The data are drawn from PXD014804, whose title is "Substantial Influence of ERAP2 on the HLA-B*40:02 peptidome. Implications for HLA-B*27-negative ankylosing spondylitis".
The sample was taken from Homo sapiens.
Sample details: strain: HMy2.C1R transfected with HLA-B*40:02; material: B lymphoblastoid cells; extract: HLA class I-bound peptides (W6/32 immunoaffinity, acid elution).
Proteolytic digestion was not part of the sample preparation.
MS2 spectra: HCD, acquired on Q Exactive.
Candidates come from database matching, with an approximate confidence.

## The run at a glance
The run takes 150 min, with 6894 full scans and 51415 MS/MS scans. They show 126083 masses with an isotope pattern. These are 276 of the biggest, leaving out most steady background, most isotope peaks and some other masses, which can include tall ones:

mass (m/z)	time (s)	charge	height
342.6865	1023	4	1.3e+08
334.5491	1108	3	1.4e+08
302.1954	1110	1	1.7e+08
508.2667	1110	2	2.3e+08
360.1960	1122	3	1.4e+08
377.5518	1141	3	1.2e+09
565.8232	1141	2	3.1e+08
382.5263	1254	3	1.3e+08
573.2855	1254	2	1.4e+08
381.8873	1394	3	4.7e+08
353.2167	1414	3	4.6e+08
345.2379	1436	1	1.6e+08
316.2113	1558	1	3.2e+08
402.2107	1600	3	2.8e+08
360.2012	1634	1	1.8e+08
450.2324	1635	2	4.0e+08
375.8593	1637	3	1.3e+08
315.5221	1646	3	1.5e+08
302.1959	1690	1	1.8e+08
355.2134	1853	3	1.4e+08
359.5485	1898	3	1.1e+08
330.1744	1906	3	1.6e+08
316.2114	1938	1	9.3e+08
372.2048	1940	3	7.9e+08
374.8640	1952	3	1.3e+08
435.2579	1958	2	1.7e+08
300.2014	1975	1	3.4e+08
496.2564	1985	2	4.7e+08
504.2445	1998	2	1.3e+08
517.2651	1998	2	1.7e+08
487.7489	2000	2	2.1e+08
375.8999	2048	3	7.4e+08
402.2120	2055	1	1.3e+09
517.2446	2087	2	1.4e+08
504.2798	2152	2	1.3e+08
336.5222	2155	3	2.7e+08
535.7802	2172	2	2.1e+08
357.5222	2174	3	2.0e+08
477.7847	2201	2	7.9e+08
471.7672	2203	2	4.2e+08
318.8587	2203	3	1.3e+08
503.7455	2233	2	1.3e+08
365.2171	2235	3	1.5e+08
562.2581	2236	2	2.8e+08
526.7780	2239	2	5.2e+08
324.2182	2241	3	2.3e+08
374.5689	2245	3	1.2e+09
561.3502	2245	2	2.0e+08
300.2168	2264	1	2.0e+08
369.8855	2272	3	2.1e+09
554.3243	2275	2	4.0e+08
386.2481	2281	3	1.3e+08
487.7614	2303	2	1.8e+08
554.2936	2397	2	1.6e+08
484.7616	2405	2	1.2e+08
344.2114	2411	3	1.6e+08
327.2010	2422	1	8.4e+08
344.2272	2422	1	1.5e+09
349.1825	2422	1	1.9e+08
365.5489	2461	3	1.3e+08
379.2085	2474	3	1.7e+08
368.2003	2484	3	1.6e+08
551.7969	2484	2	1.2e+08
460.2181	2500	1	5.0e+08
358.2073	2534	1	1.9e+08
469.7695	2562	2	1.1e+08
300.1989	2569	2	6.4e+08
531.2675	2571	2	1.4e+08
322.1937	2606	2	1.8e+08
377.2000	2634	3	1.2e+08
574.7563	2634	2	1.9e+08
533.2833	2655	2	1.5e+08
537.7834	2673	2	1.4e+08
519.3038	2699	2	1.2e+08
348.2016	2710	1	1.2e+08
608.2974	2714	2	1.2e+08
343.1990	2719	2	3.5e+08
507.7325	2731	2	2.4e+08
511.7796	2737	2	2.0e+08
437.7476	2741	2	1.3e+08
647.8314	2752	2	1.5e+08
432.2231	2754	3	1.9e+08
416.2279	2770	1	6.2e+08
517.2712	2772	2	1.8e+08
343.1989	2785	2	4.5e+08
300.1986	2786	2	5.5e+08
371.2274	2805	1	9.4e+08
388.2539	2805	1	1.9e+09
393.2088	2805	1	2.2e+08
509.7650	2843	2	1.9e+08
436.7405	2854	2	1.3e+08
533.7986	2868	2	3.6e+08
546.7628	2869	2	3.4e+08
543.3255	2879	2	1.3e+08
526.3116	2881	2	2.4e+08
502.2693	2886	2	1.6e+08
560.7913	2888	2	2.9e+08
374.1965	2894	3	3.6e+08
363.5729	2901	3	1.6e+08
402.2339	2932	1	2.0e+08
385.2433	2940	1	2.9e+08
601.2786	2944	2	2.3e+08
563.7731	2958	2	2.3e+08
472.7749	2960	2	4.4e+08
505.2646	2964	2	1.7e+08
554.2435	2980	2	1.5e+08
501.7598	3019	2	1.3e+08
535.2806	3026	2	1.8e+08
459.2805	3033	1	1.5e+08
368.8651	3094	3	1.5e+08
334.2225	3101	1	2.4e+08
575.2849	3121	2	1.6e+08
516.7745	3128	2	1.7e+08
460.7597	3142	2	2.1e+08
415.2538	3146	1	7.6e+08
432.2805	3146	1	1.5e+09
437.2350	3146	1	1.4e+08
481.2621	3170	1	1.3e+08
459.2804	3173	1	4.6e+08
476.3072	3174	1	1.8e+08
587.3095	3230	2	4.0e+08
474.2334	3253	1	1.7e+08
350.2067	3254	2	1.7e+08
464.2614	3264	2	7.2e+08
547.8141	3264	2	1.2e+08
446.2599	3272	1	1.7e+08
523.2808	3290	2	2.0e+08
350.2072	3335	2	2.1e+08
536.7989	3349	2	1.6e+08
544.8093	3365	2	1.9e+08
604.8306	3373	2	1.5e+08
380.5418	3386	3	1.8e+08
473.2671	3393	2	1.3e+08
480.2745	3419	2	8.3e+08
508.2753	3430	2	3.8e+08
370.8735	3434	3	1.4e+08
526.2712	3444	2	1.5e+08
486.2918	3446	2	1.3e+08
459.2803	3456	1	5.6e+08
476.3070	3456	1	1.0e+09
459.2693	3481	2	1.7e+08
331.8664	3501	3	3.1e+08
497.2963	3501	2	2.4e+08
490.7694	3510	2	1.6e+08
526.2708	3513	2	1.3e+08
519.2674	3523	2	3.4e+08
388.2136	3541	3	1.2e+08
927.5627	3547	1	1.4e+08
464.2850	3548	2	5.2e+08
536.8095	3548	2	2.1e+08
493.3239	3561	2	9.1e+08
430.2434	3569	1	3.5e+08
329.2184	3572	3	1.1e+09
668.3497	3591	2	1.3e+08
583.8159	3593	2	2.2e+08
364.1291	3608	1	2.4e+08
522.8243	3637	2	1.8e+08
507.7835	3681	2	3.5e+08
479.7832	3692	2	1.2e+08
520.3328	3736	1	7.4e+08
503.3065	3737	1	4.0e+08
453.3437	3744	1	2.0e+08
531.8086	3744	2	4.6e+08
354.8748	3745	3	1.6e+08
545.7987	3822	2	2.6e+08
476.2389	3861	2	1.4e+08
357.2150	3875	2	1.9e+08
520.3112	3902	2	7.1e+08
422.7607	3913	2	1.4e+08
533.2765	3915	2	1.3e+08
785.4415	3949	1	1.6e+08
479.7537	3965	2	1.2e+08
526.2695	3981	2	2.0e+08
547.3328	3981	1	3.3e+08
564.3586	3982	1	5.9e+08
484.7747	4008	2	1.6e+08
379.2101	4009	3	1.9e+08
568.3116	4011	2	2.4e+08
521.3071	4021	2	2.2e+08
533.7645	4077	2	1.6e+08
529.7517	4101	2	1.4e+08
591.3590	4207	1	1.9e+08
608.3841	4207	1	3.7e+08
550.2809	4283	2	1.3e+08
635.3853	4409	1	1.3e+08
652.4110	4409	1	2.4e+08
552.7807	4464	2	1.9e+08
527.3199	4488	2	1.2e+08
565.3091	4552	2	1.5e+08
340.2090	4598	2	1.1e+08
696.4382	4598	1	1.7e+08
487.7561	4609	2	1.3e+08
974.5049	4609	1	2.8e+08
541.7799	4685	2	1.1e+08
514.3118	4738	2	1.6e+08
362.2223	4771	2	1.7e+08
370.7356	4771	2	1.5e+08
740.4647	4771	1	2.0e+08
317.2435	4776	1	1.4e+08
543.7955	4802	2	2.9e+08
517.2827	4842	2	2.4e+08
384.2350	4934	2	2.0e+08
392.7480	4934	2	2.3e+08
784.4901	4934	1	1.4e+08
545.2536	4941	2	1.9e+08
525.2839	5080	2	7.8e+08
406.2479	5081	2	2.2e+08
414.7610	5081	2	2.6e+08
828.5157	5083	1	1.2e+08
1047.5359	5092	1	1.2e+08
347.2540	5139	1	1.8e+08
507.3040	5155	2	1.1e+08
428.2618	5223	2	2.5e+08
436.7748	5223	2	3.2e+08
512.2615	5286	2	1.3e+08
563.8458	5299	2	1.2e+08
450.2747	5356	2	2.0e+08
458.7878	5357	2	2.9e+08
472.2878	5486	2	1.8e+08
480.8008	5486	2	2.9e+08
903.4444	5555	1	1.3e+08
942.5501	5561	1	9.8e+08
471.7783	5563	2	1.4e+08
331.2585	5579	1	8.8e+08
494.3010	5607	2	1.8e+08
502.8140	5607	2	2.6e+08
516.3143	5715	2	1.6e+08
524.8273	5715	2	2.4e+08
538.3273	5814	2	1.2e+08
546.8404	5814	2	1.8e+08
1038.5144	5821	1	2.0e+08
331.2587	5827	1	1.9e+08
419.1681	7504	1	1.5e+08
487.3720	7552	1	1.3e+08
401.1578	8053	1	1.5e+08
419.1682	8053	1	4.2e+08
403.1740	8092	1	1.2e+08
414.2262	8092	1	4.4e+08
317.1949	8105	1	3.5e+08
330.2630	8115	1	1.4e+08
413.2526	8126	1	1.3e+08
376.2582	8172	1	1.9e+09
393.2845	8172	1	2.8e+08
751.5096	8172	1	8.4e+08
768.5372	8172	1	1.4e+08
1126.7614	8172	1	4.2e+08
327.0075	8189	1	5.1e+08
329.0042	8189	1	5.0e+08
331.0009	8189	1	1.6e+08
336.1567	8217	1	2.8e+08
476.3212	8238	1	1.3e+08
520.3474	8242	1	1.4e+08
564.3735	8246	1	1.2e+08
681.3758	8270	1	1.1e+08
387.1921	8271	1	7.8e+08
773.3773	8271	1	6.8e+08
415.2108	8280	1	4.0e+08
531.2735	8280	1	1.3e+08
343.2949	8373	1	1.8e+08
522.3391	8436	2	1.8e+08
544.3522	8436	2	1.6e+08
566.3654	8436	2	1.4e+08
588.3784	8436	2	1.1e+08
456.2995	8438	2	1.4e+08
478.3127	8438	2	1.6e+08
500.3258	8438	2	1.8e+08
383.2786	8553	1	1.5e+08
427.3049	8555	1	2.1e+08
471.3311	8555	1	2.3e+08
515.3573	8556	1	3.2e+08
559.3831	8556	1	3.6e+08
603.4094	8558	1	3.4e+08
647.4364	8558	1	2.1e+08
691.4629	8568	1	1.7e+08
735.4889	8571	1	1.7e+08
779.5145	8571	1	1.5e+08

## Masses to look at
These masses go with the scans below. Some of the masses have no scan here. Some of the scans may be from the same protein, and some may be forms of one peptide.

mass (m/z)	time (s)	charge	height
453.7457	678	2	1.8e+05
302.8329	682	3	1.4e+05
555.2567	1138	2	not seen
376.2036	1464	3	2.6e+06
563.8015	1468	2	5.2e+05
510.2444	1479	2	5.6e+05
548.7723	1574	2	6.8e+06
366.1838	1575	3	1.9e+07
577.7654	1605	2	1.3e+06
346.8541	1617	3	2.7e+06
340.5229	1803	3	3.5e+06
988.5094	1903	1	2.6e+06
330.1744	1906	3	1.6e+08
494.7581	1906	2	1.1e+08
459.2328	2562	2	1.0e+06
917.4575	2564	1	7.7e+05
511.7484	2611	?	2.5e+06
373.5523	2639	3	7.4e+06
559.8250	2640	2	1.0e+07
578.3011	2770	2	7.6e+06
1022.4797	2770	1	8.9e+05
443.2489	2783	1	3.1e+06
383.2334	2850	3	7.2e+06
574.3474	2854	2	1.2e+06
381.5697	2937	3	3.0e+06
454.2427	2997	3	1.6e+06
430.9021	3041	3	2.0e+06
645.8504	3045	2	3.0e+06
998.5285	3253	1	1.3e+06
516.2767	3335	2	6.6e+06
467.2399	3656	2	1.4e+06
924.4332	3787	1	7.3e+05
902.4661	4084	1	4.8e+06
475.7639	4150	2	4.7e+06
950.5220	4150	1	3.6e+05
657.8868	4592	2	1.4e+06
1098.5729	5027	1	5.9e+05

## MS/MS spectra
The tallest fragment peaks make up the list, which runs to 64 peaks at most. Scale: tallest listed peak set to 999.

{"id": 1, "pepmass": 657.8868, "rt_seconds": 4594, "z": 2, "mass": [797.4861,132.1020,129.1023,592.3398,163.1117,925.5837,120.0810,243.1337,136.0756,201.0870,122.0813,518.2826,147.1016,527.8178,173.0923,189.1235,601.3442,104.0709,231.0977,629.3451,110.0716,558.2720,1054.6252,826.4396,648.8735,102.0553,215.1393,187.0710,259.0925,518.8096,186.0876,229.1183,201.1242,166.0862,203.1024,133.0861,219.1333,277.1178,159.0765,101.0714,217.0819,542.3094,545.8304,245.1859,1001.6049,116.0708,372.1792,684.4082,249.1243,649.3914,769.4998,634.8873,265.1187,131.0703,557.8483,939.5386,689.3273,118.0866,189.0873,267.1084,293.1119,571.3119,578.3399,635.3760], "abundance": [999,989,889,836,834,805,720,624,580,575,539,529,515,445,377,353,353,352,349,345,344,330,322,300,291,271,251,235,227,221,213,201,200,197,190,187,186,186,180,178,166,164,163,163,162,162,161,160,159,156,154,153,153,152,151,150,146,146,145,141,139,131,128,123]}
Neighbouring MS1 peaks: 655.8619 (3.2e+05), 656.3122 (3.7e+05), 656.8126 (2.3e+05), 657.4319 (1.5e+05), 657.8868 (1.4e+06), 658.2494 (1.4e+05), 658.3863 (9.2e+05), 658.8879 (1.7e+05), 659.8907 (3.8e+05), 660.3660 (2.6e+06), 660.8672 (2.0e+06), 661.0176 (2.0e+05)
Fragment assignments: y1 +L at 132.1020, y4 +KEE at 518.2826, y8 at 1001.6049, y9^2 +I at 557.8483, b2 +AE at 201.0870, b5 +ITR at 571.3119, b6 +L at 684.4082, b7 +I at 797.4861, b8 +K at 925.5837, b9 +E at 1054.6252, b9^2 at 527.8178, b10^2 +E at 592.3398, y2-18 at 243.1337, y3-18 at 372.1792, b9-18^2 at 518.8096, a2 at 173.0923, p-18^2 at 648.8735, imm(E) at 102.0553
Top candidate: AEITRLIKEEL (99%)
From: Probable ATP-dependent RNA helicase DDX46 (DDX46, Q7L014)

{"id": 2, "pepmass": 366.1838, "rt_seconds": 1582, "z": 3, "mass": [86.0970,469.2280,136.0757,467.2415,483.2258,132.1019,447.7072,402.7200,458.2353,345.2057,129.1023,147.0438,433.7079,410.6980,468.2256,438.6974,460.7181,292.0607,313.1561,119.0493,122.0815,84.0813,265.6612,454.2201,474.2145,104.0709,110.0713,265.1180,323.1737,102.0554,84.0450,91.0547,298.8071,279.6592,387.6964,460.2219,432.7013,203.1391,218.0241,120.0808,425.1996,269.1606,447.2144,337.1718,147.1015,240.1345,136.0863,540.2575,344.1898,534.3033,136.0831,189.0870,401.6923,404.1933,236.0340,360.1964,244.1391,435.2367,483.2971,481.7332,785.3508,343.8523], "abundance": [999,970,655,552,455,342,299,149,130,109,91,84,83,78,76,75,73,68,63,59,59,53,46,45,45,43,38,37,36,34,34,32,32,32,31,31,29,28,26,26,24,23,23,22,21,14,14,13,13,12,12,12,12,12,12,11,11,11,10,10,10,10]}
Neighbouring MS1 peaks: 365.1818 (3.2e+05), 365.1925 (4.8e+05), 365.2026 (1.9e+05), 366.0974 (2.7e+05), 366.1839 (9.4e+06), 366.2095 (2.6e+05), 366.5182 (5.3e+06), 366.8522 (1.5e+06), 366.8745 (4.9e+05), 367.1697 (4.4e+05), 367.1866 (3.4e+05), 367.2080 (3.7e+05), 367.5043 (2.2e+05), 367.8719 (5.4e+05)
Fragment assignments: y1 +L at 132.1019, y2 +A at 203.1391, y6^2 at 345.2057, y7^2 +D at 402.7200, y8^2 +E at 467.2415, b6^2 at 404.1933, b7^2 +S at 447.7072, b8^2 +A at 483.2258, y8-18^2 at 458.2353, b7-18^2 at 438.6974, a2 at 265.1180, int. RS at 244.1391, imm(E-18) at 84.0450, imm(L/I) at 86.0970, imm(E) at 102.0554, imm(Y) at 136.0757
Top candidate: YEDRRSSAL (99%)
From: Ankyrin repeat and SOCS box protein 2 (ASB2, Q96Q27)

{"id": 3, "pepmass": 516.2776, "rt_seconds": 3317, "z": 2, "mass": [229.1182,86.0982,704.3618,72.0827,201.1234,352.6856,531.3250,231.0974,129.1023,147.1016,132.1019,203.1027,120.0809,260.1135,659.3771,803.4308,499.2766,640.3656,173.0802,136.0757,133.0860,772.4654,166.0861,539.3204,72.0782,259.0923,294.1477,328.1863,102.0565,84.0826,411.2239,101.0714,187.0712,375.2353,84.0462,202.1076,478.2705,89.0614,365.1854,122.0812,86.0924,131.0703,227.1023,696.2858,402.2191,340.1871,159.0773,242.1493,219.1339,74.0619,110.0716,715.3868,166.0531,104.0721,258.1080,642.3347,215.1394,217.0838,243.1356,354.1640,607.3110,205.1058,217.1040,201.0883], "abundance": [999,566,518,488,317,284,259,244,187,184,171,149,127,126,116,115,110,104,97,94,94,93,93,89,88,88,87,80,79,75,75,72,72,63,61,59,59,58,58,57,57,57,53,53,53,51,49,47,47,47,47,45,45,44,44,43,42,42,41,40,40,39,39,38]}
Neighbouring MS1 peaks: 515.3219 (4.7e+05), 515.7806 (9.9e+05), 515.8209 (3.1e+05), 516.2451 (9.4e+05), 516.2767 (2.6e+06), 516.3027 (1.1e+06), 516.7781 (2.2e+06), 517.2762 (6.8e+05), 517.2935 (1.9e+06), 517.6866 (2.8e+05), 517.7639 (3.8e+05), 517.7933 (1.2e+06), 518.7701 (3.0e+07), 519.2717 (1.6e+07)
Fragment assignments: y1 +M(+15.99) at 166.0531, y2 +K at 294.1477, y3 +A at 365.1854, y4 +L at 478.2705, y5 +E at 607.3110, y6 +P at 704.3618, y6^2 at 352.6856, y7 +V at 803.4308, y7^2 at 402.2191, b2 +VE at 229.1182, b3 +V at 328.1863, y6-64 at 640.3656, a2 at 201.1234, int. EL-28 at 215.1394, int. PE at 227.1023, int. EL at 243.1356, int. PEL at 340.1871, int. PELA at 411.2239, int. PELAK at 539.3204, imm(V) at 72.0827, imm(L/I) at 86.0982
Top candidate: VEVPELAKM(+15.99) (99%)
From: Probable ATP-dependent RNA helicase DDX46 (DDX46, Q7L014)

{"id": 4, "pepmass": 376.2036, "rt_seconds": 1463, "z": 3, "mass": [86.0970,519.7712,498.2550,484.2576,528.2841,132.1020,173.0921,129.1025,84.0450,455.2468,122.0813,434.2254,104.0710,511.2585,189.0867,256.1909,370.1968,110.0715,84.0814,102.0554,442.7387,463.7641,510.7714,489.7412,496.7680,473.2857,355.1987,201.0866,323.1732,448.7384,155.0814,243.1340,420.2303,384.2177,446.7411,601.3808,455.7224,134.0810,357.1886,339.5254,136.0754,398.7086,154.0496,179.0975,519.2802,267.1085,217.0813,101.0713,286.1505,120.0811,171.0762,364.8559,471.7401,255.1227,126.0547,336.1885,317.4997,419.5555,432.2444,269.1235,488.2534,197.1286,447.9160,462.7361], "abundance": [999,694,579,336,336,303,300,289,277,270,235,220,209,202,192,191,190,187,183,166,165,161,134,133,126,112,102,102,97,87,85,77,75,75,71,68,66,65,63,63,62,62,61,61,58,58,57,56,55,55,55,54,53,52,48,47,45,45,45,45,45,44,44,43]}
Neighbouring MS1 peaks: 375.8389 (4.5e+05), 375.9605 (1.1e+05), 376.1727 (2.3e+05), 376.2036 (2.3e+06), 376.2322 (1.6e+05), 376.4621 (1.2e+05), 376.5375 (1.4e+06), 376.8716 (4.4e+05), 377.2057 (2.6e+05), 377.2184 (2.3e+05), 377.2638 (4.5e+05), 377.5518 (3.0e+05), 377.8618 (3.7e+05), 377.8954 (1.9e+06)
Fragment assignments: y1 +L at 132.1020, y7^2 at 463.7641, y8^2 +E at 528.2841, b2 +AE at 201.0866, b3 +R at 357.1886, b3^2 at 179.0975, b6^2 +PER at 370.1968, b7^2 +Q at 434.2254, b8^2 +Q at 498.2550, y2-17 at 243.1340, y7-17^2 at 455.2468, y8-18^2 at 519.2802, y8-17^2 at 519.7712, b8-17^2 at 489.7412, a2 at 173.0921, int. ER at 286.1505, imm(E-18) at 84.0450, imm(L/I) at 86.0970, imm(Q) at 101.0713, imm(E) at 102.0554
Top candidate: AERPERQQL (99%)
From: Guanine nucleotide exchange factor VAV2 (VAV2, P52735)

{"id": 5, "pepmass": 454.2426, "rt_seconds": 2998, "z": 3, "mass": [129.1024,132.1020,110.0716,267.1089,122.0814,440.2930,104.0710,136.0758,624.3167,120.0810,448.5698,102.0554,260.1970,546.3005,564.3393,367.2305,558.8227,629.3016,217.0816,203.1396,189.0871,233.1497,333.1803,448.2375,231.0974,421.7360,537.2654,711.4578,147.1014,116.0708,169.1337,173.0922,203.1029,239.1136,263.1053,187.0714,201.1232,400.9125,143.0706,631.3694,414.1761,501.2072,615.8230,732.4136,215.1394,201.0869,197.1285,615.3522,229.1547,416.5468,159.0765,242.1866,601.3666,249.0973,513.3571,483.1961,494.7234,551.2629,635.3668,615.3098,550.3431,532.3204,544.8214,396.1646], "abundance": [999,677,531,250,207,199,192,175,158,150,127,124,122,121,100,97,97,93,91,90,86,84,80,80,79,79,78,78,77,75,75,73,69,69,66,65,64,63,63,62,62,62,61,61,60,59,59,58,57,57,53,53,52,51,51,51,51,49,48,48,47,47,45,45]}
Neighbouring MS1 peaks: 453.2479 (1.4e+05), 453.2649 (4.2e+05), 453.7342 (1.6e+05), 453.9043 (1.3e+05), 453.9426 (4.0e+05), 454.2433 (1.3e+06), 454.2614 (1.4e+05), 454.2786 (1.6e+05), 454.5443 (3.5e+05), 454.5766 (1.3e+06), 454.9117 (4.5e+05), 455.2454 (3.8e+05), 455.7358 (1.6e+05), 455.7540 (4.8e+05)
Fragment assignments: y1 +L at 132.1020, y2 +K at 260.1970, y5 +EEL at 631.3694, y6 +T at 732.4136, b2 +HE at 267.1089, b3 +F at 414.1761, b4 +S at 501.2072, b5 +K at 629.3016, b8^2 +TEE at 494.7234, b9^2 +L at 551.2629, b10^2 +K at 615.3098, y2-18 at 242.1866, b2-18 at 249.0973, b3-18 at 396.1646, b4-18 at 483.1961, a2 at 239.1136, p-18^3 at 448.2375, p-17^3 at 448.5698, imm(E) at 102.0554, imm(H) at 110.0716, imm(F) at 120.0810
Top candidate: HEFSKTEELKL (99%)
From: X-linked retinitis pigmentosa GTPase regulator (RPGR, Q92834)

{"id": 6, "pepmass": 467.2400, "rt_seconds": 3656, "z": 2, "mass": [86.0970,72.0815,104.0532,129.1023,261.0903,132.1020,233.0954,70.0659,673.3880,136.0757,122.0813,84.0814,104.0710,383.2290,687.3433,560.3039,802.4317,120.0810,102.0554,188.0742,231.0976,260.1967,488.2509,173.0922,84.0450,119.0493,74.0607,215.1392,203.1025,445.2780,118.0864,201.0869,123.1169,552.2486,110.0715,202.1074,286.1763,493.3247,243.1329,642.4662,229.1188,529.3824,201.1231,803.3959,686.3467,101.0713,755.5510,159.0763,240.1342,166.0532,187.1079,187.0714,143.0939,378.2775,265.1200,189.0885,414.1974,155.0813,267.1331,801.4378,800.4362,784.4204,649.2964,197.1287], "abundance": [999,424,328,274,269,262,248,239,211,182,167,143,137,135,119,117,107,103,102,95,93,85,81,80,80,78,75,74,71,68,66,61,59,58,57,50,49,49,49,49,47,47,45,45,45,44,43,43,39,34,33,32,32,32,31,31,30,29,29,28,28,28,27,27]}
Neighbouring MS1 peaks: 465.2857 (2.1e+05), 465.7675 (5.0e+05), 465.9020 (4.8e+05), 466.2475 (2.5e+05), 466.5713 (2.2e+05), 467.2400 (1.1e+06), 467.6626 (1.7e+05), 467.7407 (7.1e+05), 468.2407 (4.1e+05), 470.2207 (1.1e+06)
Fragment assignments: y1 +L at 132.1020, y2 +K at 260.1967, y4 +GQ at 445.2780, y5 +D at 560.3039, y6 +I at 673.3880, y7 +E at 802.4317, b2 +ME at 261.0903, y7-18 at 784.4204, a2 at 233.0954, int. IDGQ at 414.1974, imm(E-18) at 84.0450, imm(K-17) at 84.0814, imm(L/I) at 86.0970, imm(Q) at 101.0713, imm(E) at 102.0554, imm(M) at 104.0532
Top candidate: MEIDGQKL (99%)
From: SWI/SNF-related matrix-associated actin-dependent regulator of chromatin subfamily B member 1 (SMARCB1, Q12824)

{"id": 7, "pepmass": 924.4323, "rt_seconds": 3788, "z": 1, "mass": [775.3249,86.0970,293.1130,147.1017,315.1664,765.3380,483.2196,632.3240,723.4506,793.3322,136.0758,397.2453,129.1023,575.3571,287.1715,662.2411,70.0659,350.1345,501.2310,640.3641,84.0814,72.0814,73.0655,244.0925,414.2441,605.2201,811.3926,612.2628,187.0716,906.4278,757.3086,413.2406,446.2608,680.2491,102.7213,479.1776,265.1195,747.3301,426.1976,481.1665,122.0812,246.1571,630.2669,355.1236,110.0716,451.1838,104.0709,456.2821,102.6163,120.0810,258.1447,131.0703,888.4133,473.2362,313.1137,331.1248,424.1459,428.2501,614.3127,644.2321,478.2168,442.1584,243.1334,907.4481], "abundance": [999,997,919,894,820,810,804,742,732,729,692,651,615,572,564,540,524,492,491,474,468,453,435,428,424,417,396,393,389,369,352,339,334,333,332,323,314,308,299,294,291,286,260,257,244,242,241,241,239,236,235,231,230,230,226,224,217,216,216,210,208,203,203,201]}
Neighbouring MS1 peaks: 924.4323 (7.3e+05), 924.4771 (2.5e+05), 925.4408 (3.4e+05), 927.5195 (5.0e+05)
Fragment assignments: y5 at 446.2608, y7 +GE at 632.3240, b2 +YE at 293.1130, b3 +G at 350.1345, b4 +E at 479.1776, b7 +GSG at 680.2491, b8 +L at 793.3322, y5-18 at 428.2501, y7-18 at 614.3127, b6-18 at 605.2201, b7-18 at 662.2411, b8-18 at 775.3249, a2 at 265.1195, a4 at 451.1838, a8 at 765.3380, p-18 at 906.4278, int. GEG at 244.0925, int. SGL at 258.1447, int. GSGL at 315.1664, int. GEGS at 331.1248, imm(L/I) at 86.0970, imm(Y) at 136.0758
Top candidate: YEGEGSGLI (99%)
From: NADH-ubiquinone oxidoreductase chain 6 (MT-ND6, P03923)

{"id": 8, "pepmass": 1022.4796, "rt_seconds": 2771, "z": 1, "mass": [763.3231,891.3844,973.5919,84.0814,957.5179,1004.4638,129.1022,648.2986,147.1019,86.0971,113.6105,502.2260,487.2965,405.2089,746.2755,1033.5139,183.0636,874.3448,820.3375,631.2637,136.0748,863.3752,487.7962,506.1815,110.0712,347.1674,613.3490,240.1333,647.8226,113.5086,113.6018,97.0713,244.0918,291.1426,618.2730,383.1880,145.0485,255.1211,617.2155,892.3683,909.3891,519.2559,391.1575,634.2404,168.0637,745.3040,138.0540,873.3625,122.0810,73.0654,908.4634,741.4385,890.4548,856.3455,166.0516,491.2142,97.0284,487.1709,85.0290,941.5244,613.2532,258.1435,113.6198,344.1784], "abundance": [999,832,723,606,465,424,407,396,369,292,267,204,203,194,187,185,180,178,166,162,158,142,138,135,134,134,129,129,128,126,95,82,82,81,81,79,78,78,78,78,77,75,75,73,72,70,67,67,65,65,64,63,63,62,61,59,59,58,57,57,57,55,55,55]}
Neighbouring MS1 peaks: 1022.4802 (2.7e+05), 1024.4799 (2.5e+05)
Fragment assignments: y6 at 618.2730, b2 +KE at 258.1435, b3 +F at 405.2089, b4 +N at 519.2559, b5 +E at 648.2986, b6 +D at 763.3231, b7 +G at 820.3375, b8 +A at 891.3844, b4-17 at 502.2260, b5-17 at 631.2637, b6-18 at 745.3040, b8-18 at 873.3625, b8-17 at 874.3448, p-18 at 1004.4638, int. DGA at 244.0918, int. EFN at 391.1575, imm(K-17) at 84.0814, imm(L/I) at 86.0971
Top candidate: KEFNEDGAL (99%)
From: Heterogeneous nuclear ribonucleoprotein Q (SYNCRIP, O60506)

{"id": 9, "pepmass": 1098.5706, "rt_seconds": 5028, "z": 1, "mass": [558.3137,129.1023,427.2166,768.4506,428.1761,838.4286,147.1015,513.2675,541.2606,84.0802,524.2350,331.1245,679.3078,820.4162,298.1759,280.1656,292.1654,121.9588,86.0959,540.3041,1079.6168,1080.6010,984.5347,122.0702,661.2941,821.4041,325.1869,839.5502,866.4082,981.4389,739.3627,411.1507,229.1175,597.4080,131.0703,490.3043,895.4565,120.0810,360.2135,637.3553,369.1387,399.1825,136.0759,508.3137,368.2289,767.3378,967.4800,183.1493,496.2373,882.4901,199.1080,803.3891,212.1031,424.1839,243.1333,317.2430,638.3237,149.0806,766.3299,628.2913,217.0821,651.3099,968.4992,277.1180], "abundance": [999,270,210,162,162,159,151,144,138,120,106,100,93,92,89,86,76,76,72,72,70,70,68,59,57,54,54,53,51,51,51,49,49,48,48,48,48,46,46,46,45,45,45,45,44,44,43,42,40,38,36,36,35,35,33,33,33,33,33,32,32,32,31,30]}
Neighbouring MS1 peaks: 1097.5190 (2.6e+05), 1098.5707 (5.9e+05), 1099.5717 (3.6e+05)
Fragment assignments: y3 +VEI at 360.2135, y5 +PT at 558.3137, y7 +PL at 768.4506, y8 +N at 882.4901, b2 +SE at 217.0821, b3 +N at 331.1245, b4 +P at 428.1761, b5 +L at 541.2606, b6 +P at 638.3237, b7 +T at 739.3627, b8 +V at 838.4286, b9 +E at 967.4800, y2-18 at 243.1333, y5-18 at 540.3041, b5-17 at 524.2350, b8-18 at 820.4162, b8-17 at 821.4041, a5 at 513.2675, int. PT at 199.1080, int. NP at 212.1031, int. VE at 229.1175, int. PTV-18 at 280.1656, int. PTV at 298.1759, int. NPL at 325.1869, int. PTVE at 427.2166, int. PLPTV at 508.3137, int. PLPTVE at 637.3553, imm(L/I) at 86.0959
Top candidate: SENPLPTVEI (99%)
From: SWI/SNF-related matrix-associated actin-dependent regulator of chromatin subfamily B member 1 (SMARCB1, Q12824)

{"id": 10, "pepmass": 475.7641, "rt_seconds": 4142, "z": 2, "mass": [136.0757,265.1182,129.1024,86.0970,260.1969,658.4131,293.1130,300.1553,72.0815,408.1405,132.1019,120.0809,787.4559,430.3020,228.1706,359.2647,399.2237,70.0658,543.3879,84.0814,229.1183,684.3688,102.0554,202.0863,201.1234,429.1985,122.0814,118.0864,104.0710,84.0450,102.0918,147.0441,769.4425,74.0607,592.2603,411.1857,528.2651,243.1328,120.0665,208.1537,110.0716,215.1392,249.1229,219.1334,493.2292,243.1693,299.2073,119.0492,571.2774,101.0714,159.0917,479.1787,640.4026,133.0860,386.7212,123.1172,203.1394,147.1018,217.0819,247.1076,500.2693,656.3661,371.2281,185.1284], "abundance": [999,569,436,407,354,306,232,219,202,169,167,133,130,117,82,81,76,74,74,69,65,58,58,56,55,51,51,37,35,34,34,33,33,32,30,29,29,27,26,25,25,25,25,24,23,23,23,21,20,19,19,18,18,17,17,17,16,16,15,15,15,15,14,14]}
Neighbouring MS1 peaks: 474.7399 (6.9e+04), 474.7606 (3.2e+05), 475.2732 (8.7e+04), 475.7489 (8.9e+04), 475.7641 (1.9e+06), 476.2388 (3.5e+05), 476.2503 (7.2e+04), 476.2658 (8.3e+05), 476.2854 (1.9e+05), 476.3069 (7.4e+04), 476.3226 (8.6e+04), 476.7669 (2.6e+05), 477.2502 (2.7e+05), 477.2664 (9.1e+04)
Fragment assignments: y1 +L at 132.1019, y2 +K at 260.1969, y3 +V at 359.2647, y4 +A at 430.3020, y5 +I at 543.3879, y6 +D at 658.4131, y7 +E at 787.4559, b2 +YE at 293.1130, b3 +D at 408.1405, b5 +IA at 592.2603, y2-17 at 243.1693, y6-18 at 640.4026, y7-18 at 769.4425, a2 at 265.1182, int. IA at 185.1284, int. DI-28 at 201.1234, int. VK at 228.1706, int. DI at 229.1183, int. AVK at 299.2073, int. DIA at 300.1553, int. DIAV at 399.2237, int. EDIA at 429.1985, imm(V) at 72.0815, imm(E-18) at 84.0450, imm(K-17) at 84.0814, imm(L/I) at 86.0970, imm(E) at 102.0554, imm(Y) at 136.0757
Top candidate: YEDIAVKL (99%)
From: UDP-N-acetylglucosamine--peptide N-acetylglucosaminyltransferase 110 kDa subunit (OGT, O15294)

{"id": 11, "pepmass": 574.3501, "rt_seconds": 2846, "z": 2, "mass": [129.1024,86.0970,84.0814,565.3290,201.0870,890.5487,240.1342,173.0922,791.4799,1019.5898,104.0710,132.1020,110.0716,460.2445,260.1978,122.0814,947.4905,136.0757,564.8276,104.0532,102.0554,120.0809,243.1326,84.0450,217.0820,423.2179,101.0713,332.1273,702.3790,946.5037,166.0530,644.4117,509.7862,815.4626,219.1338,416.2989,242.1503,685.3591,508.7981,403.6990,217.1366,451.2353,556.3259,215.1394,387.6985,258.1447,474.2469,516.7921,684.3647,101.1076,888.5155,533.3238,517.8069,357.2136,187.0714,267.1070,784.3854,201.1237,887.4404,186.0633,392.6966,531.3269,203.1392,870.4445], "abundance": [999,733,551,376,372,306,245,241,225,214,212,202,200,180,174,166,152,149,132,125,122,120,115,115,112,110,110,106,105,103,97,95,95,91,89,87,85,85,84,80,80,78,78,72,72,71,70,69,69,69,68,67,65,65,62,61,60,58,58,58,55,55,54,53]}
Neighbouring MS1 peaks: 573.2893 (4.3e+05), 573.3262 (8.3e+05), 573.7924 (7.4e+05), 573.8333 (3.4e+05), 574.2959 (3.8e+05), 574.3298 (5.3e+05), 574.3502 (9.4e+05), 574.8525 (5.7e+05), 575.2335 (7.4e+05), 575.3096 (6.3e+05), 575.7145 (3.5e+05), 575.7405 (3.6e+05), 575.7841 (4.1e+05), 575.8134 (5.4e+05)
Fragment assignments: y1 +L at 132.1020, y2 +K at 260.1978, y3 +R at 416.2989, y4 +D at 531.3269, y5 +L at 644.4117, y6 +F at 791.4799, y7 +V at 890.5487, y8 +E at 1019.5898, b2 +KE at 258.1447, b3 +V at 357.2136, b8^2 at 508.7981, b2-18 at 240.1342, a1 at 101.1076, imm(E-18) at 84.0450, imm(K-17) at 84.0814, imm(L/I) at 86.0970, imm(E) at 102.0554, imm(F) at 120.0809
Top candidate: KEVFLDRKL (90%)
From: Ubiquitin carboxyl-terminal hydrolase 33 (USP33, Q8TEY7)

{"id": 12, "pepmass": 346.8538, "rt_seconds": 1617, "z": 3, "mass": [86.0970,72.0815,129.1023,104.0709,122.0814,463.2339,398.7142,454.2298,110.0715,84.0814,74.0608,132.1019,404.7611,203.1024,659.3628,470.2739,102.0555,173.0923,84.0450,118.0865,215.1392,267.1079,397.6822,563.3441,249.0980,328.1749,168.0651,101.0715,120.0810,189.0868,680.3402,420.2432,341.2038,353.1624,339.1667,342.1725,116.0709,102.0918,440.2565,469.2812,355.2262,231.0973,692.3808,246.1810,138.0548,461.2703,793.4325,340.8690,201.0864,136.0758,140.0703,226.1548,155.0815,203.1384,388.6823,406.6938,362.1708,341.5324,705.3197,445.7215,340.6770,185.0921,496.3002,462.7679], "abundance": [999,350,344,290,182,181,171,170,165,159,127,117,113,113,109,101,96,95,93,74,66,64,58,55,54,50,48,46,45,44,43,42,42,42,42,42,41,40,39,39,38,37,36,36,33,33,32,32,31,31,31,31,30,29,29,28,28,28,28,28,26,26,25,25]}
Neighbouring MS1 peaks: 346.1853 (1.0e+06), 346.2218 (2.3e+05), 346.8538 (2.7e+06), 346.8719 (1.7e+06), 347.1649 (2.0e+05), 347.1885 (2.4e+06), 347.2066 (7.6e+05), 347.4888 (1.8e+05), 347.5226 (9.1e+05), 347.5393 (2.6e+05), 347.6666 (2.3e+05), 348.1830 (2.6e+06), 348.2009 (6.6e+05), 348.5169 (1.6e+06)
Fragment assignments: y1 +L at 132.1019, y2 +A at 203.1384, y4 +RH at 496.3002, y5 +Y at 659.3628, y6^2 +H at 398.7142, y7^2 +E at 463.2339, b7^2 at 454.2298, b7-17^2 at 445.7215, a2 at 215.1392, imm(E-18) at 84.0450, imm(L/I) at 86.0970, imm(E) at 102.0555, imm(H) at 110.0715, imm(Y) at 136.0758
Top candidate: IEHYRHAL (99%)
From: UDP-N-acetylglucosamine--peptide N-acetylglucosaminyltransferase 110 kDa subunit (OGT, O15294)

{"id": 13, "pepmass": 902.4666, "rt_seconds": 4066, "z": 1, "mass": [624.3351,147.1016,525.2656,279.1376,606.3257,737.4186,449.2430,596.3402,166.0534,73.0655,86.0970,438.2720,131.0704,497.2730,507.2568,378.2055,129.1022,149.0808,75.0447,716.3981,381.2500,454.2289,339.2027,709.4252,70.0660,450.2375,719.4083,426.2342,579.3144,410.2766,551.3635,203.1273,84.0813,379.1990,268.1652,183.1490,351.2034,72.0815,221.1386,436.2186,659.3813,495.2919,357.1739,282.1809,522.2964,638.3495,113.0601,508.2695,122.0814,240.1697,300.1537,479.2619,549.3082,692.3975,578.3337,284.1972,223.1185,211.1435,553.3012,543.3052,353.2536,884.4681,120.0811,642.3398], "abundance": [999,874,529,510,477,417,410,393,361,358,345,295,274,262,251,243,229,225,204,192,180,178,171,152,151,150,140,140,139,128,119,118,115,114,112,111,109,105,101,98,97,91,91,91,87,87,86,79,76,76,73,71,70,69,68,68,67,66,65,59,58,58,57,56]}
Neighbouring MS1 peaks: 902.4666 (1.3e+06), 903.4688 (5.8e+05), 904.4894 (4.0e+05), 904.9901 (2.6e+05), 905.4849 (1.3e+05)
Fragment assignments: y1 +M(+15.99) at 166.0534, y2 +I at 279.1376, y3 +V at 378.2055, y4 +A at 449.2430, y6 +PI at 659.3813, y7 +G at 716.3981, b5 at 454.2289, b6 +A at 525.2656, b7 +V at 624.3351, b8 +I at 737.4186, b5-18 at 436.2186, b6-18 at 507.2568, b7-18 at 606.3257, b8-18 at 719.4083, a5 at 426.2342, a6 at 497.2730, a7 at 596.3402, a8 at 709.4252, int. PI-28 at 183.1490, int. PI at 211.1435, int. GPI at 268.1652, int. PIA at 282.1809, int. IAV at 284.1972, int. GPIA at 339.2027, int. PIAV at 381.2500, imm(P) at 70.0660, imm(V) at 72.0815, imm(L/I) at 86.0970
Top candidate: GEGPIAVIM(+15.99) (99%)
From: Probable ATP-dependent RNA helicase DDX46 (DDX46, Q7L014)

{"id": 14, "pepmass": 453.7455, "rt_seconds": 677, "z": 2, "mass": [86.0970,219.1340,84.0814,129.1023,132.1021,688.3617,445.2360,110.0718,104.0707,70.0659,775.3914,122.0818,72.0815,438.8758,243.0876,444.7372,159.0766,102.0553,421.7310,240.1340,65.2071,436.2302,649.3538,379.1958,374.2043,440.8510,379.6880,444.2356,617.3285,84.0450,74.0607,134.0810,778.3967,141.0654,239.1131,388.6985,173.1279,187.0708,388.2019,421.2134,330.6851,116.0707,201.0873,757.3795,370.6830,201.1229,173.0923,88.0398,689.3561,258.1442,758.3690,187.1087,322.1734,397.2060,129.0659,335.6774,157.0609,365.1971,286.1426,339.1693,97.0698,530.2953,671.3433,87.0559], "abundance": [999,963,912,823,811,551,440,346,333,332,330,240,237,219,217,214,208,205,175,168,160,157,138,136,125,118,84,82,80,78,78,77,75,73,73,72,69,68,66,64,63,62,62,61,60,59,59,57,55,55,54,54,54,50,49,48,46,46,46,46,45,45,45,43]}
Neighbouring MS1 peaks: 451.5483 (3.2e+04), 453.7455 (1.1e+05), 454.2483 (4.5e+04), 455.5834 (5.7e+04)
Fragment assignments: y1 +L at 132.1021, y2 +S at 219.1340, y7 at 649.3538, y8 +E at 778.3967, b2 +KE at 258.1442, b5 +KGS at 530.2953, b6 +S at 617.3285, b7 +A at 688.3617, b8 +S at 775.3914, b8^2 at 388.2019, y2-18 at 201.1229, b2-18 at 240.1340, b7-17 at 671.3433, b7-18^2 at 335.6774, b8-18 at 757.3795, b8-17 at 758.3690, b8-18^2 at 379.1958, b8-17^2 at 379.6880, p-17^2 at 445.2360, int. SA-18 at 141.0654, int. SA at 159.0766, imm(E-18) at 84.0450, imm(K-17) at 84.0814, imm(L/I) at 86.0970, imm(E) at 102.0553
Top candidate: KEKGSSASL (90%)
From: Solute carrier family 25 member 3 (SLC25A3, Q00325)

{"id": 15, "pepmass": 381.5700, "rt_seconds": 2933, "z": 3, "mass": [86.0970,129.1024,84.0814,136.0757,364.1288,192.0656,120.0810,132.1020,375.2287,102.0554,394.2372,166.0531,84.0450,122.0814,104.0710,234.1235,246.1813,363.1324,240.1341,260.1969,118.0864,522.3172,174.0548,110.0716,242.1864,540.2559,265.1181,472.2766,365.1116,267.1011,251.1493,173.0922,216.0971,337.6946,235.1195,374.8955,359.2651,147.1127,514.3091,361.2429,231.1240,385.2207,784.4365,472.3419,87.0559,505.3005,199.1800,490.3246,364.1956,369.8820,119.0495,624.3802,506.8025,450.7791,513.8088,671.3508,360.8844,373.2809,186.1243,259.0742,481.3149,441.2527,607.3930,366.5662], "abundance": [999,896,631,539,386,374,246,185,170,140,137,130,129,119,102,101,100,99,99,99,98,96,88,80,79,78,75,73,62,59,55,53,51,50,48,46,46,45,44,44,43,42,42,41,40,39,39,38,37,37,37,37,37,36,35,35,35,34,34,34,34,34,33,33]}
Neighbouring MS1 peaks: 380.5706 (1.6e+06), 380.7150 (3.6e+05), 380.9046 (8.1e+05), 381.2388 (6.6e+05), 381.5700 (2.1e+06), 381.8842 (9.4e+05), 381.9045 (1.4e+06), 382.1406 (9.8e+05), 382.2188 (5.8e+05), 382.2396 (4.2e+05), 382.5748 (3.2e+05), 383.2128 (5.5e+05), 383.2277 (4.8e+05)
Fragment assignments: y1 +V at 118.0864, y2 +K at 246.1813, y3 +I at 359.2651, b5 at 671.3508, b6 +I at 784.4365, y8-18^2 at 481.3149, b4-18 at 540.2559, a2 at 265.1181, imm(E-18) at 84.0450, imm(K-17) at 84.0814, imm(L/I) at 86.0970, imm(E) at 102.0554, imm(H) at 110.0716, imm(Y) at 136.0757
Top candidate: YEKHLIIKV (99%)
From: Anoctamin-8 (ANO8, Q9HCE9)

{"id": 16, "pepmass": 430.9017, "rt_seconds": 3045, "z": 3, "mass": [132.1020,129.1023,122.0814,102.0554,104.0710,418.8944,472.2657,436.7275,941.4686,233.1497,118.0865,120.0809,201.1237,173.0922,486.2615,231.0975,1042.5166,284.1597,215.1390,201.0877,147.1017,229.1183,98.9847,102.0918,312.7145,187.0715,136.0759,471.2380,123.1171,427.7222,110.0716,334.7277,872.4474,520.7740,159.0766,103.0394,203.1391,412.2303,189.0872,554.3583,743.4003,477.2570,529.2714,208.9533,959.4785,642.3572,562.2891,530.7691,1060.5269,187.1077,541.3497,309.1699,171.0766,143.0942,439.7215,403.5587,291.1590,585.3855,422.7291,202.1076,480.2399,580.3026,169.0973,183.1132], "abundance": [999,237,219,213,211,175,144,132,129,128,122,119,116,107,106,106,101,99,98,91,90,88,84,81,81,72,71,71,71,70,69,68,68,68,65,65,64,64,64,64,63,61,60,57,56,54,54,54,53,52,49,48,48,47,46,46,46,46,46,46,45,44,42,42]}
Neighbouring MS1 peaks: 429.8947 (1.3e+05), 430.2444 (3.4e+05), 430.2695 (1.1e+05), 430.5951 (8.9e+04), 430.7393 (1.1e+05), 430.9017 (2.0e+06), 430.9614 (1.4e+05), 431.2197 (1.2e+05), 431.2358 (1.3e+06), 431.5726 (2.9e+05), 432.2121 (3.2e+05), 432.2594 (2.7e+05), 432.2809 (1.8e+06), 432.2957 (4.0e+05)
Fragment assignments: y1 +L at 132.1020, y2 +T at 233.1497, b4 at 529.2714, b5 +L at 642.3572, b6 +T at 743.4003, b7 +E at 872.4474, b7^2 at 436.7275, b8^2 +V at 486.2615, b10^2 +ST at 580.3026, y2-18 at 215.1390, b7-18^2 at 427.7222, b8-18^2 at 477.2570, b9-18^2 at 520.7740, imm(E) at 102.0554
Top candidate: REKDLTEVSTL (99%)
From: DCC-interacting protein 13-beta (APPL2, Q8NEU8)

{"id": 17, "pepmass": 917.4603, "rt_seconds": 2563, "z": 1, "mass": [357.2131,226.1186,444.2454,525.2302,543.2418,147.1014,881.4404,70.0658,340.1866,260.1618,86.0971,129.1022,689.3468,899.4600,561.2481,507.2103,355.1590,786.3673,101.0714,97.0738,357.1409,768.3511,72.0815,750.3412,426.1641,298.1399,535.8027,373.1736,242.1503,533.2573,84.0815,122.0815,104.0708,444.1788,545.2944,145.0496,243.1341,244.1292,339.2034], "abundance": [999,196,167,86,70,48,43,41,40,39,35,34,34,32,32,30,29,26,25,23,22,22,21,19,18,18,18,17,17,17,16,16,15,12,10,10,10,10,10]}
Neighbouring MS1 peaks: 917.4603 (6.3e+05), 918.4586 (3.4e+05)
Fragment assignments: y2 +QI at 260.1618, y3 +P at 357.2131, y4 +S at 444.2454, y5 +T at 545.2944, y7 +GS at 689.3468, b4 at 373.1736, b6 +TS at 561.2481, b8 +PQ at 786.3673, y2-18 at 242.1503, y3-18 at 339.2034, b4-18 at 355.1590, b6-18 at 543.2418, b8-18 at 768.3511, a6 at 533.2573, p-18 at 899.4600, int. PQ at 226.1186, imm(P) at 70.0658, imm(V) at 72.0815, imm(L/I) at 86.0971, imm(Q) at 101.0714
Top candidate: VEGSTSPQI (99%)
From: Cold shock domain-containing protein E1 (CSDE1, O75534)

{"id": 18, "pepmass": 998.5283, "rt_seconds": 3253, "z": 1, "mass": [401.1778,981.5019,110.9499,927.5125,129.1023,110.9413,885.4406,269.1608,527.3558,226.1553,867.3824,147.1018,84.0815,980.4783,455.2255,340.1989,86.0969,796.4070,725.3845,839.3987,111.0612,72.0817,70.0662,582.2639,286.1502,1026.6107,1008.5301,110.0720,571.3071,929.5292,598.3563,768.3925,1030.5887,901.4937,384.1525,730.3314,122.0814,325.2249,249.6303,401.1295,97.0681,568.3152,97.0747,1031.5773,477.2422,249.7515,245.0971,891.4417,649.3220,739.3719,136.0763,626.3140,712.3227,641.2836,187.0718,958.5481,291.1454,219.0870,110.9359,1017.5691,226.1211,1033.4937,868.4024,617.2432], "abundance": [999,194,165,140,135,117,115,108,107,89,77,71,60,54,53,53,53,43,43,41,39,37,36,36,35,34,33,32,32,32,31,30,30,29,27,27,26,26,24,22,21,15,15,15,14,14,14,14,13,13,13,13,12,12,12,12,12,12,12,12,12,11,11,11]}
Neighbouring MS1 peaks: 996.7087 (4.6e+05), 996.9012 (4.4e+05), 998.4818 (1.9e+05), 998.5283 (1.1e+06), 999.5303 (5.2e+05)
Fragment assignments: y7 at 598.3563, b2 +RE at 286.1502, b3 +D at 401.1778, b7 at 739.3719, p-17 at 981.5019, imm(P) at 70.0662, imm(L/I) at 86.0969
Top candidate: REDPIGAGAL (90%)
From: NADH-ubiquinone oxidoreductase chain 6 (MT-ND6, P03923)

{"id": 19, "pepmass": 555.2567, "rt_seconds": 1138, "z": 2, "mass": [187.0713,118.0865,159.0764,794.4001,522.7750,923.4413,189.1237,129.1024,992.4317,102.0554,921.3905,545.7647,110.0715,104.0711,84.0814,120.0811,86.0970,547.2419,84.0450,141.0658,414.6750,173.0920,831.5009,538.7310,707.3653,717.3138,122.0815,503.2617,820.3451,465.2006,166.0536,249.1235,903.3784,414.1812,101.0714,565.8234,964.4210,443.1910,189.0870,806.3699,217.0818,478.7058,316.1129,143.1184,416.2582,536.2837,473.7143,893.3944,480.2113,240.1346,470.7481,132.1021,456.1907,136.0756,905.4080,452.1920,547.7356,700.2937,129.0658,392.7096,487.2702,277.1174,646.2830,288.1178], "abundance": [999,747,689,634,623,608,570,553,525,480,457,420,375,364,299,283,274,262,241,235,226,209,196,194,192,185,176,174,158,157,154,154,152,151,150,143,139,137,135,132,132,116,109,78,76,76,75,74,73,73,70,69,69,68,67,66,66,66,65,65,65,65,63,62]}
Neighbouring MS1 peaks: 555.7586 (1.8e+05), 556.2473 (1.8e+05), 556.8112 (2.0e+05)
Fragment assignments: y1 +V at 118.0865, y2 +A at 189.1237, y7 at 707.3653, y8 +S at 794.4001, y9 +E at 923.4413, b2 +GE at 187.0713, b3 +E at 316.1129, b6 +SSR at 646.2830, b8 +SS at 820.3451, b9 +T at 921.3905, b10 +A at 992.4317, b9-18 at 903.3784, b9-18^2 at 452.1920, a2 at 159.0764, a3 at 288.1178, a9 at 893.3944, int. TA at 173.0920, int. ST at 189.0870, int. ES at 217.0818, imm(E-18) at 84.0450, imm(E) at 102.0554
Top candidate: GEESSRSSTAV (99%)
From: E3 ubiquitin-protein ligase RNF6 (RNF6, Q9Y252)

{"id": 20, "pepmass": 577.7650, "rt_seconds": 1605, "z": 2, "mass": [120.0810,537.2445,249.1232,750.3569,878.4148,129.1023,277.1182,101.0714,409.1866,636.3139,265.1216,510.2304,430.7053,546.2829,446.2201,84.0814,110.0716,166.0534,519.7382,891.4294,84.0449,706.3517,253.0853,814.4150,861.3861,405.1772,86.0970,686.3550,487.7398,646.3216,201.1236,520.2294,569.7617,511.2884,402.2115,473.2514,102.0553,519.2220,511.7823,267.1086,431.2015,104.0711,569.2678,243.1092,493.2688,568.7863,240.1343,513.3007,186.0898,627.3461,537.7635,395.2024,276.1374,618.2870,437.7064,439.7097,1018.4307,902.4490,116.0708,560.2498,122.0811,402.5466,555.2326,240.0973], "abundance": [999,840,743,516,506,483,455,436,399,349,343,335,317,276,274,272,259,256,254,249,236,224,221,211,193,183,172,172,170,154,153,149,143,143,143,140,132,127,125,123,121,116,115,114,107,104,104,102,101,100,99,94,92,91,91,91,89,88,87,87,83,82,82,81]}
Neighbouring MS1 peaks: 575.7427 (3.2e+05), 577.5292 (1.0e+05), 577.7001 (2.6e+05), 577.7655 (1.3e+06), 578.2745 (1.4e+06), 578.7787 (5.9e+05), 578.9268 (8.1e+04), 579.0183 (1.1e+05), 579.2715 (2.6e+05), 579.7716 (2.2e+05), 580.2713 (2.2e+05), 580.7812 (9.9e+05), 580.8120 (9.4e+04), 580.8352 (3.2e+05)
Fragment assignments: y1 +M(+15.99) at 166.0534, y2 +S at 253.0853, y3 +R at 409.1866, y4 +Q at 537.2445, y5 +V at 636.3139, y6 +N at 750.3569, y7 +Q at 878.4148, y7^2 at 439.7097, b2 +FE at 277.1182, b3 +Q at 405.1772, b4 +N at 519.2220, b5 +V at 618.2870, b7 +QR at 902.4490, y6-64 at 686.3550, y7-64 at 814.4150, y7-17 at 861.3861, y7-18^2 at 430.7053, y7-17^2 at 431.2015, a2 at 249.1232, int. QN at 243.1092, imm(E-18) at 84.0449, imm(Q) at 101.0714, imm(E) at 102.0553, imm(F) at 120.0810
Top candidate: FEQNVQRSM(+15.99) (99%)
From: NEDD8-conjugating enzyme Ubc12 (UBE2M, P61081)
Likely also present: KEHDPVGQM(+15.99)V (2+), giving y2 at 265.1216, b3 at 395.2024, b4 at 510.2304, y6 at 646.3216, b6 at 706.3517, b8 at 891.4294

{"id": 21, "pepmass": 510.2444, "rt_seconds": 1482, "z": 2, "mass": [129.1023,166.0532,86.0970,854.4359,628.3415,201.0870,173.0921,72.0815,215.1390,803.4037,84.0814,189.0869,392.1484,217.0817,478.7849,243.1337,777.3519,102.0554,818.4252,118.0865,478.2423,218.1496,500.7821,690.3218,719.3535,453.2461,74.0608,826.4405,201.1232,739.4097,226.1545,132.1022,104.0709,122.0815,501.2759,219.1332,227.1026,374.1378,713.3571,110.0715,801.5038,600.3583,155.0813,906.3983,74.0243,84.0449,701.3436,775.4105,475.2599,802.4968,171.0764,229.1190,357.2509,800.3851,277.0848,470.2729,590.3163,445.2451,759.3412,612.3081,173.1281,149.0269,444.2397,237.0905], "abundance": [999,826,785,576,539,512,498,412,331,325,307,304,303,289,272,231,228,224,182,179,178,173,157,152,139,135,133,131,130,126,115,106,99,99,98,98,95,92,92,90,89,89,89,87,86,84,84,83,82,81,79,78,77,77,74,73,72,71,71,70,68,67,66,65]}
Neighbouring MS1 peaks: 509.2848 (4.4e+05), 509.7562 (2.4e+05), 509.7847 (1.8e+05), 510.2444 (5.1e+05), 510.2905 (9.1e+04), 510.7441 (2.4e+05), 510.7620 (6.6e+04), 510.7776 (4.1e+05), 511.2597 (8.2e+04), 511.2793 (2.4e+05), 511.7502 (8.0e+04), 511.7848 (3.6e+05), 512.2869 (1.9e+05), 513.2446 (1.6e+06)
Fragment assignments: y1 +M(+15.99) at 166.0532, y3 +PE at 392.1484, y7 at 777.3519, y8 +E at 906.3983, b2 +LE at 243.1337, b4 +AR at 470.2729, b6 +AS at 628.3415, b8 +PE at 854.4359, y2-18 at 277.0848, y3-18 at 374.1378, y7-64 at 713.3571, y7-18 at 759.3412, b4-17 at 453.2461, a2 at 215.1390, a8 at 826.4405, p-64^2 at 478.2423, imm(E-18) at 84.0449, imm(L/I) at 86.0970, imm(E) at 102.0554
Top candidate: LEARASPEM(+15.99) (99%)
From: ELKS/Rab6-interacting/CAST family member 1 (ERC1, Q8IUD2)

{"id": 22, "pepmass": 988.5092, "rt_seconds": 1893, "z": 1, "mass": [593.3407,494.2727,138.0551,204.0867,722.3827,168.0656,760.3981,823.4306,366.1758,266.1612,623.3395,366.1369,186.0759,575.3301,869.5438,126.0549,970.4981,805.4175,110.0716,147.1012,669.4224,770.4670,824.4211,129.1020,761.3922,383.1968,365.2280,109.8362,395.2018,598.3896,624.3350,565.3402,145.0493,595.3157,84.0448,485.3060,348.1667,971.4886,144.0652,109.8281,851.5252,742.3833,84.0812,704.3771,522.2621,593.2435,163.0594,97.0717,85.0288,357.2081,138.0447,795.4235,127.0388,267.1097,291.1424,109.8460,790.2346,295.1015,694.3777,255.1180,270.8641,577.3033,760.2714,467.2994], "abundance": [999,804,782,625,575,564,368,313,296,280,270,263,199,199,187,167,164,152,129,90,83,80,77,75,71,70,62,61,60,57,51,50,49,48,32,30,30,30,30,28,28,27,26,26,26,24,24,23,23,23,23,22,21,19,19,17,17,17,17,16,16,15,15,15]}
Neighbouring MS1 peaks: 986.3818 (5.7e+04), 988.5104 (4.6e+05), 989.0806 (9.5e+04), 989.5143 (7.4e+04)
Fragment assignments: y5 at 623.3395, y6 +H at 760.3981, b3 +VEH at 366.1758, b4 +K at 494.2727, b5 +V at 593.3407, b6 +E at 722.3827, b7 +T at 823.4306, y6-18 at 742.3833, b5-18 at 575.3301, b6-18 at 704.3771, b7-18 at 805.4175, p-18 at 970.4981, p-17 at 971.4886, int. HK at 266.1612, int. EH at 267.1097, int. HKV at 365.2280, int. EHK at 395.2018, imm(E-18) at 84.0448, imm(K-17) at 84.0812, imm(H) at 110.0716
Top candidate: VEHKVETF (99%)
From: Small ribosomal subunit protein eS7 (RPS7, P62081)

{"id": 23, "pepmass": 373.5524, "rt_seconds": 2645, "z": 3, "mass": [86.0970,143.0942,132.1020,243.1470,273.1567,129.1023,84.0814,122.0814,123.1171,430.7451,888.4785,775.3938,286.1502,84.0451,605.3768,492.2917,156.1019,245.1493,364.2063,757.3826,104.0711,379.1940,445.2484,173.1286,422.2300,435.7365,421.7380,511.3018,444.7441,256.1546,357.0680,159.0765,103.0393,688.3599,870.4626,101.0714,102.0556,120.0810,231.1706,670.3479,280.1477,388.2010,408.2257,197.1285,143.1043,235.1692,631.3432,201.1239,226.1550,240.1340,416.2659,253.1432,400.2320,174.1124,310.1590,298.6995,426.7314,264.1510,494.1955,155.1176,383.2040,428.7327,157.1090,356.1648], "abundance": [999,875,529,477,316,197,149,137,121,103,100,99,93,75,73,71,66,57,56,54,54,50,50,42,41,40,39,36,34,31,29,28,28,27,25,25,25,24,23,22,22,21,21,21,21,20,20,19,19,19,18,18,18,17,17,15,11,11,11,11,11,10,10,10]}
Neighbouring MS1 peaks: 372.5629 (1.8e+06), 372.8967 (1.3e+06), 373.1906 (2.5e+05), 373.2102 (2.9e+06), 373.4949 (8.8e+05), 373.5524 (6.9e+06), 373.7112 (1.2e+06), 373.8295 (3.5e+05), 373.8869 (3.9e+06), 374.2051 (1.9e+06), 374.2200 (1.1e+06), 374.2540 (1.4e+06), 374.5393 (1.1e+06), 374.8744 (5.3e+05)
Against scan 14, the neutral mass is about 212.16 Da heavier. Recurring here: scan 14's b7, b8, b8^2 and y1.
Fragment assignments: y1 +L at 132.1020, y2 +V at 231.1706, b7 at 688.3599, b8 +S at 775.3938, b8^2 at 388.2010, b9 +L at 888.4785, b9^2 at 444.7441, b2-18 at 240.1340, b7-18 at 670.3479, b8-18 at 757.3826, b8-18^2 at 379.1940, b9-18 at 870.4626, b9-18^2 at 435.7365, int. KGS at 273.1567, imm(E-18) at 84.0451, imm(K-17) at 84.0814, imm(L/I) at 86.0970, imm(E) at 102.0556
Top candidate: KEKGSSASLVL (90%)
From: Solute carrier family 25 member 3 (SLC25A3, Q00325)
Likely also present: REPKLFRAV (3+), giving b2 at 286.1502, b3 at 383.2040, y4 at 492.2917, b4 at 511.3018, y5 at 605.3768

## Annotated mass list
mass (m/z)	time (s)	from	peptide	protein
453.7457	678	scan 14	KEKGSSASL	SLC25A3
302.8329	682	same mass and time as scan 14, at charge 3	KEKGSSASL	SLC25A3
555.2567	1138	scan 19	GEESSRSSTAV	RNF6
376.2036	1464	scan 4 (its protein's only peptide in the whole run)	AERPERQQL	VAV2 (rests on one peptide)
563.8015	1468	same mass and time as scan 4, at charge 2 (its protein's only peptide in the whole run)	AERPERQQL	VAV2 (rests on one peptide)
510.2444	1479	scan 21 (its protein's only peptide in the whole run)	LEARASPEM(+15.99)	ERC1 (rests on one peptide)
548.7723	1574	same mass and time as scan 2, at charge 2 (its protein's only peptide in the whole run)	YEDRRSSAL	ASB2 (rests on one peptide)
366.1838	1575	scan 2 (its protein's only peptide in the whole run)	YEDRRSSAL	ASB2 (rests on one peptide)
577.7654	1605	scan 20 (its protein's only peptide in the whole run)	FEQNVQRSM(+15.99)	UBE2M (rests on one peptide)
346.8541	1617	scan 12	IEHYRHAL	OGT
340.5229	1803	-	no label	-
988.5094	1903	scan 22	VEHKVETF	RPS7
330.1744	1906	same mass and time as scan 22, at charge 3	VEHKVETF	RPS7
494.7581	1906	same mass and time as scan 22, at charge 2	VEHKVETF	RPS7
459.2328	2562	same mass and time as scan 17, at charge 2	VEGSTSPQI	CSDE1
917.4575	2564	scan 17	VEGSTSPQI	CSDE1
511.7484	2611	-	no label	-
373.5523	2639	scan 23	KEKGSSASLVL	SLC25A3
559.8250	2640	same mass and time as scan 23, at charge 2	KEKGSSASLVL	SLC25A3
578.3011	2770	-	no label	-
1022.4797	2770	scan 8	KEFNEDGAL	SYNCRIP
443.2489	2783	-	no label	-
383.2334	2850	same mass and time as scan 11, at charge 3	KEVFLDRKL	USP33
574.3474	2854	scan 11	KEVFLDRKL	USP33
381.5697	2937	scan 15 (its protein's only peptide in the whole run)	YEKHLIIKV	ANO8 (rests on one peptide)
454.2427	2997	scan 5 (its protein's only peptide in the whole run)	HEFSKTEELKL	RPGR (rests on one peptide)
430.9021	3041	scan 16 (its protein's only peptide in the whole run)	REKDLTEVSTL	APPL2 (rests on one peptide)
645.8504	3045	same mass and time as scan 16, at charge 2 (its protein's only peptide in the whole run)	REKDLTEVSTL	APPL2 (rests on one peptide)
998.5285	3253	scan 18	REDPIGAGAL	MT-ND6
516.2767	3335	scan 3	VEVPELAKM(+15.99)	DDX46
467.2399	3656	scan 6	MEIDGQKL	SMARCB1
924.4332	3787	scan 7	YEGEGSGLI	MT-ND6
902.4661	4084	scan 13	GEGPIAVIM(+15.99)	DDX46
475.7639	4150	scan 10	YEDIAVKL	OGT
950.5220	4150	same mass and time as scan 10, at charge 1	YEDIAVKL	OGT
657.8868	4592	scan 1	AEITRLIKEEL	DDX46
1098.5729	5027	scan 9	SENPLPTVEI	SMARCB1

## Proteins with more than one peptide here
- Scans 1, 3 and 13: 3 peptides of Probable ATP-dependent RNA helicase DDX46 (DDX46, Q7L014). These scans cover residues 337-345, 443-451 and 1003-1013 of its 1031 residues.
- Scans 6 and 9: 2 peptides of SWI/SNF-related matrix-associated actin-dependent regulator of chromatin subfamily B member 1 (SMARCB1, Q12824). These scans cover residues 193-200 and 329-338 of its 385 residues.
- Scans 7 and 18: 2 peptides of NADH-ubiquinone oxidoreductase chain 6 (MT-ND6, P03923). These scans cover residues 127-145 of its 174 residues.
- Scans 10 and 12: 2 peptides of UDP-N-acetylglucosamine--peptide N-acetylglucosaminyltransferase 110 kDa subunit (OGT, O15294). These scans cover residues 109-116 and 976-983 of its 1046 residues.
- Scans 14 and 23: 2 peptides of Solute carrier family 25 member 3 (SLC25A3, Q00325). These scans cover residues 293-303 of its 362 residues.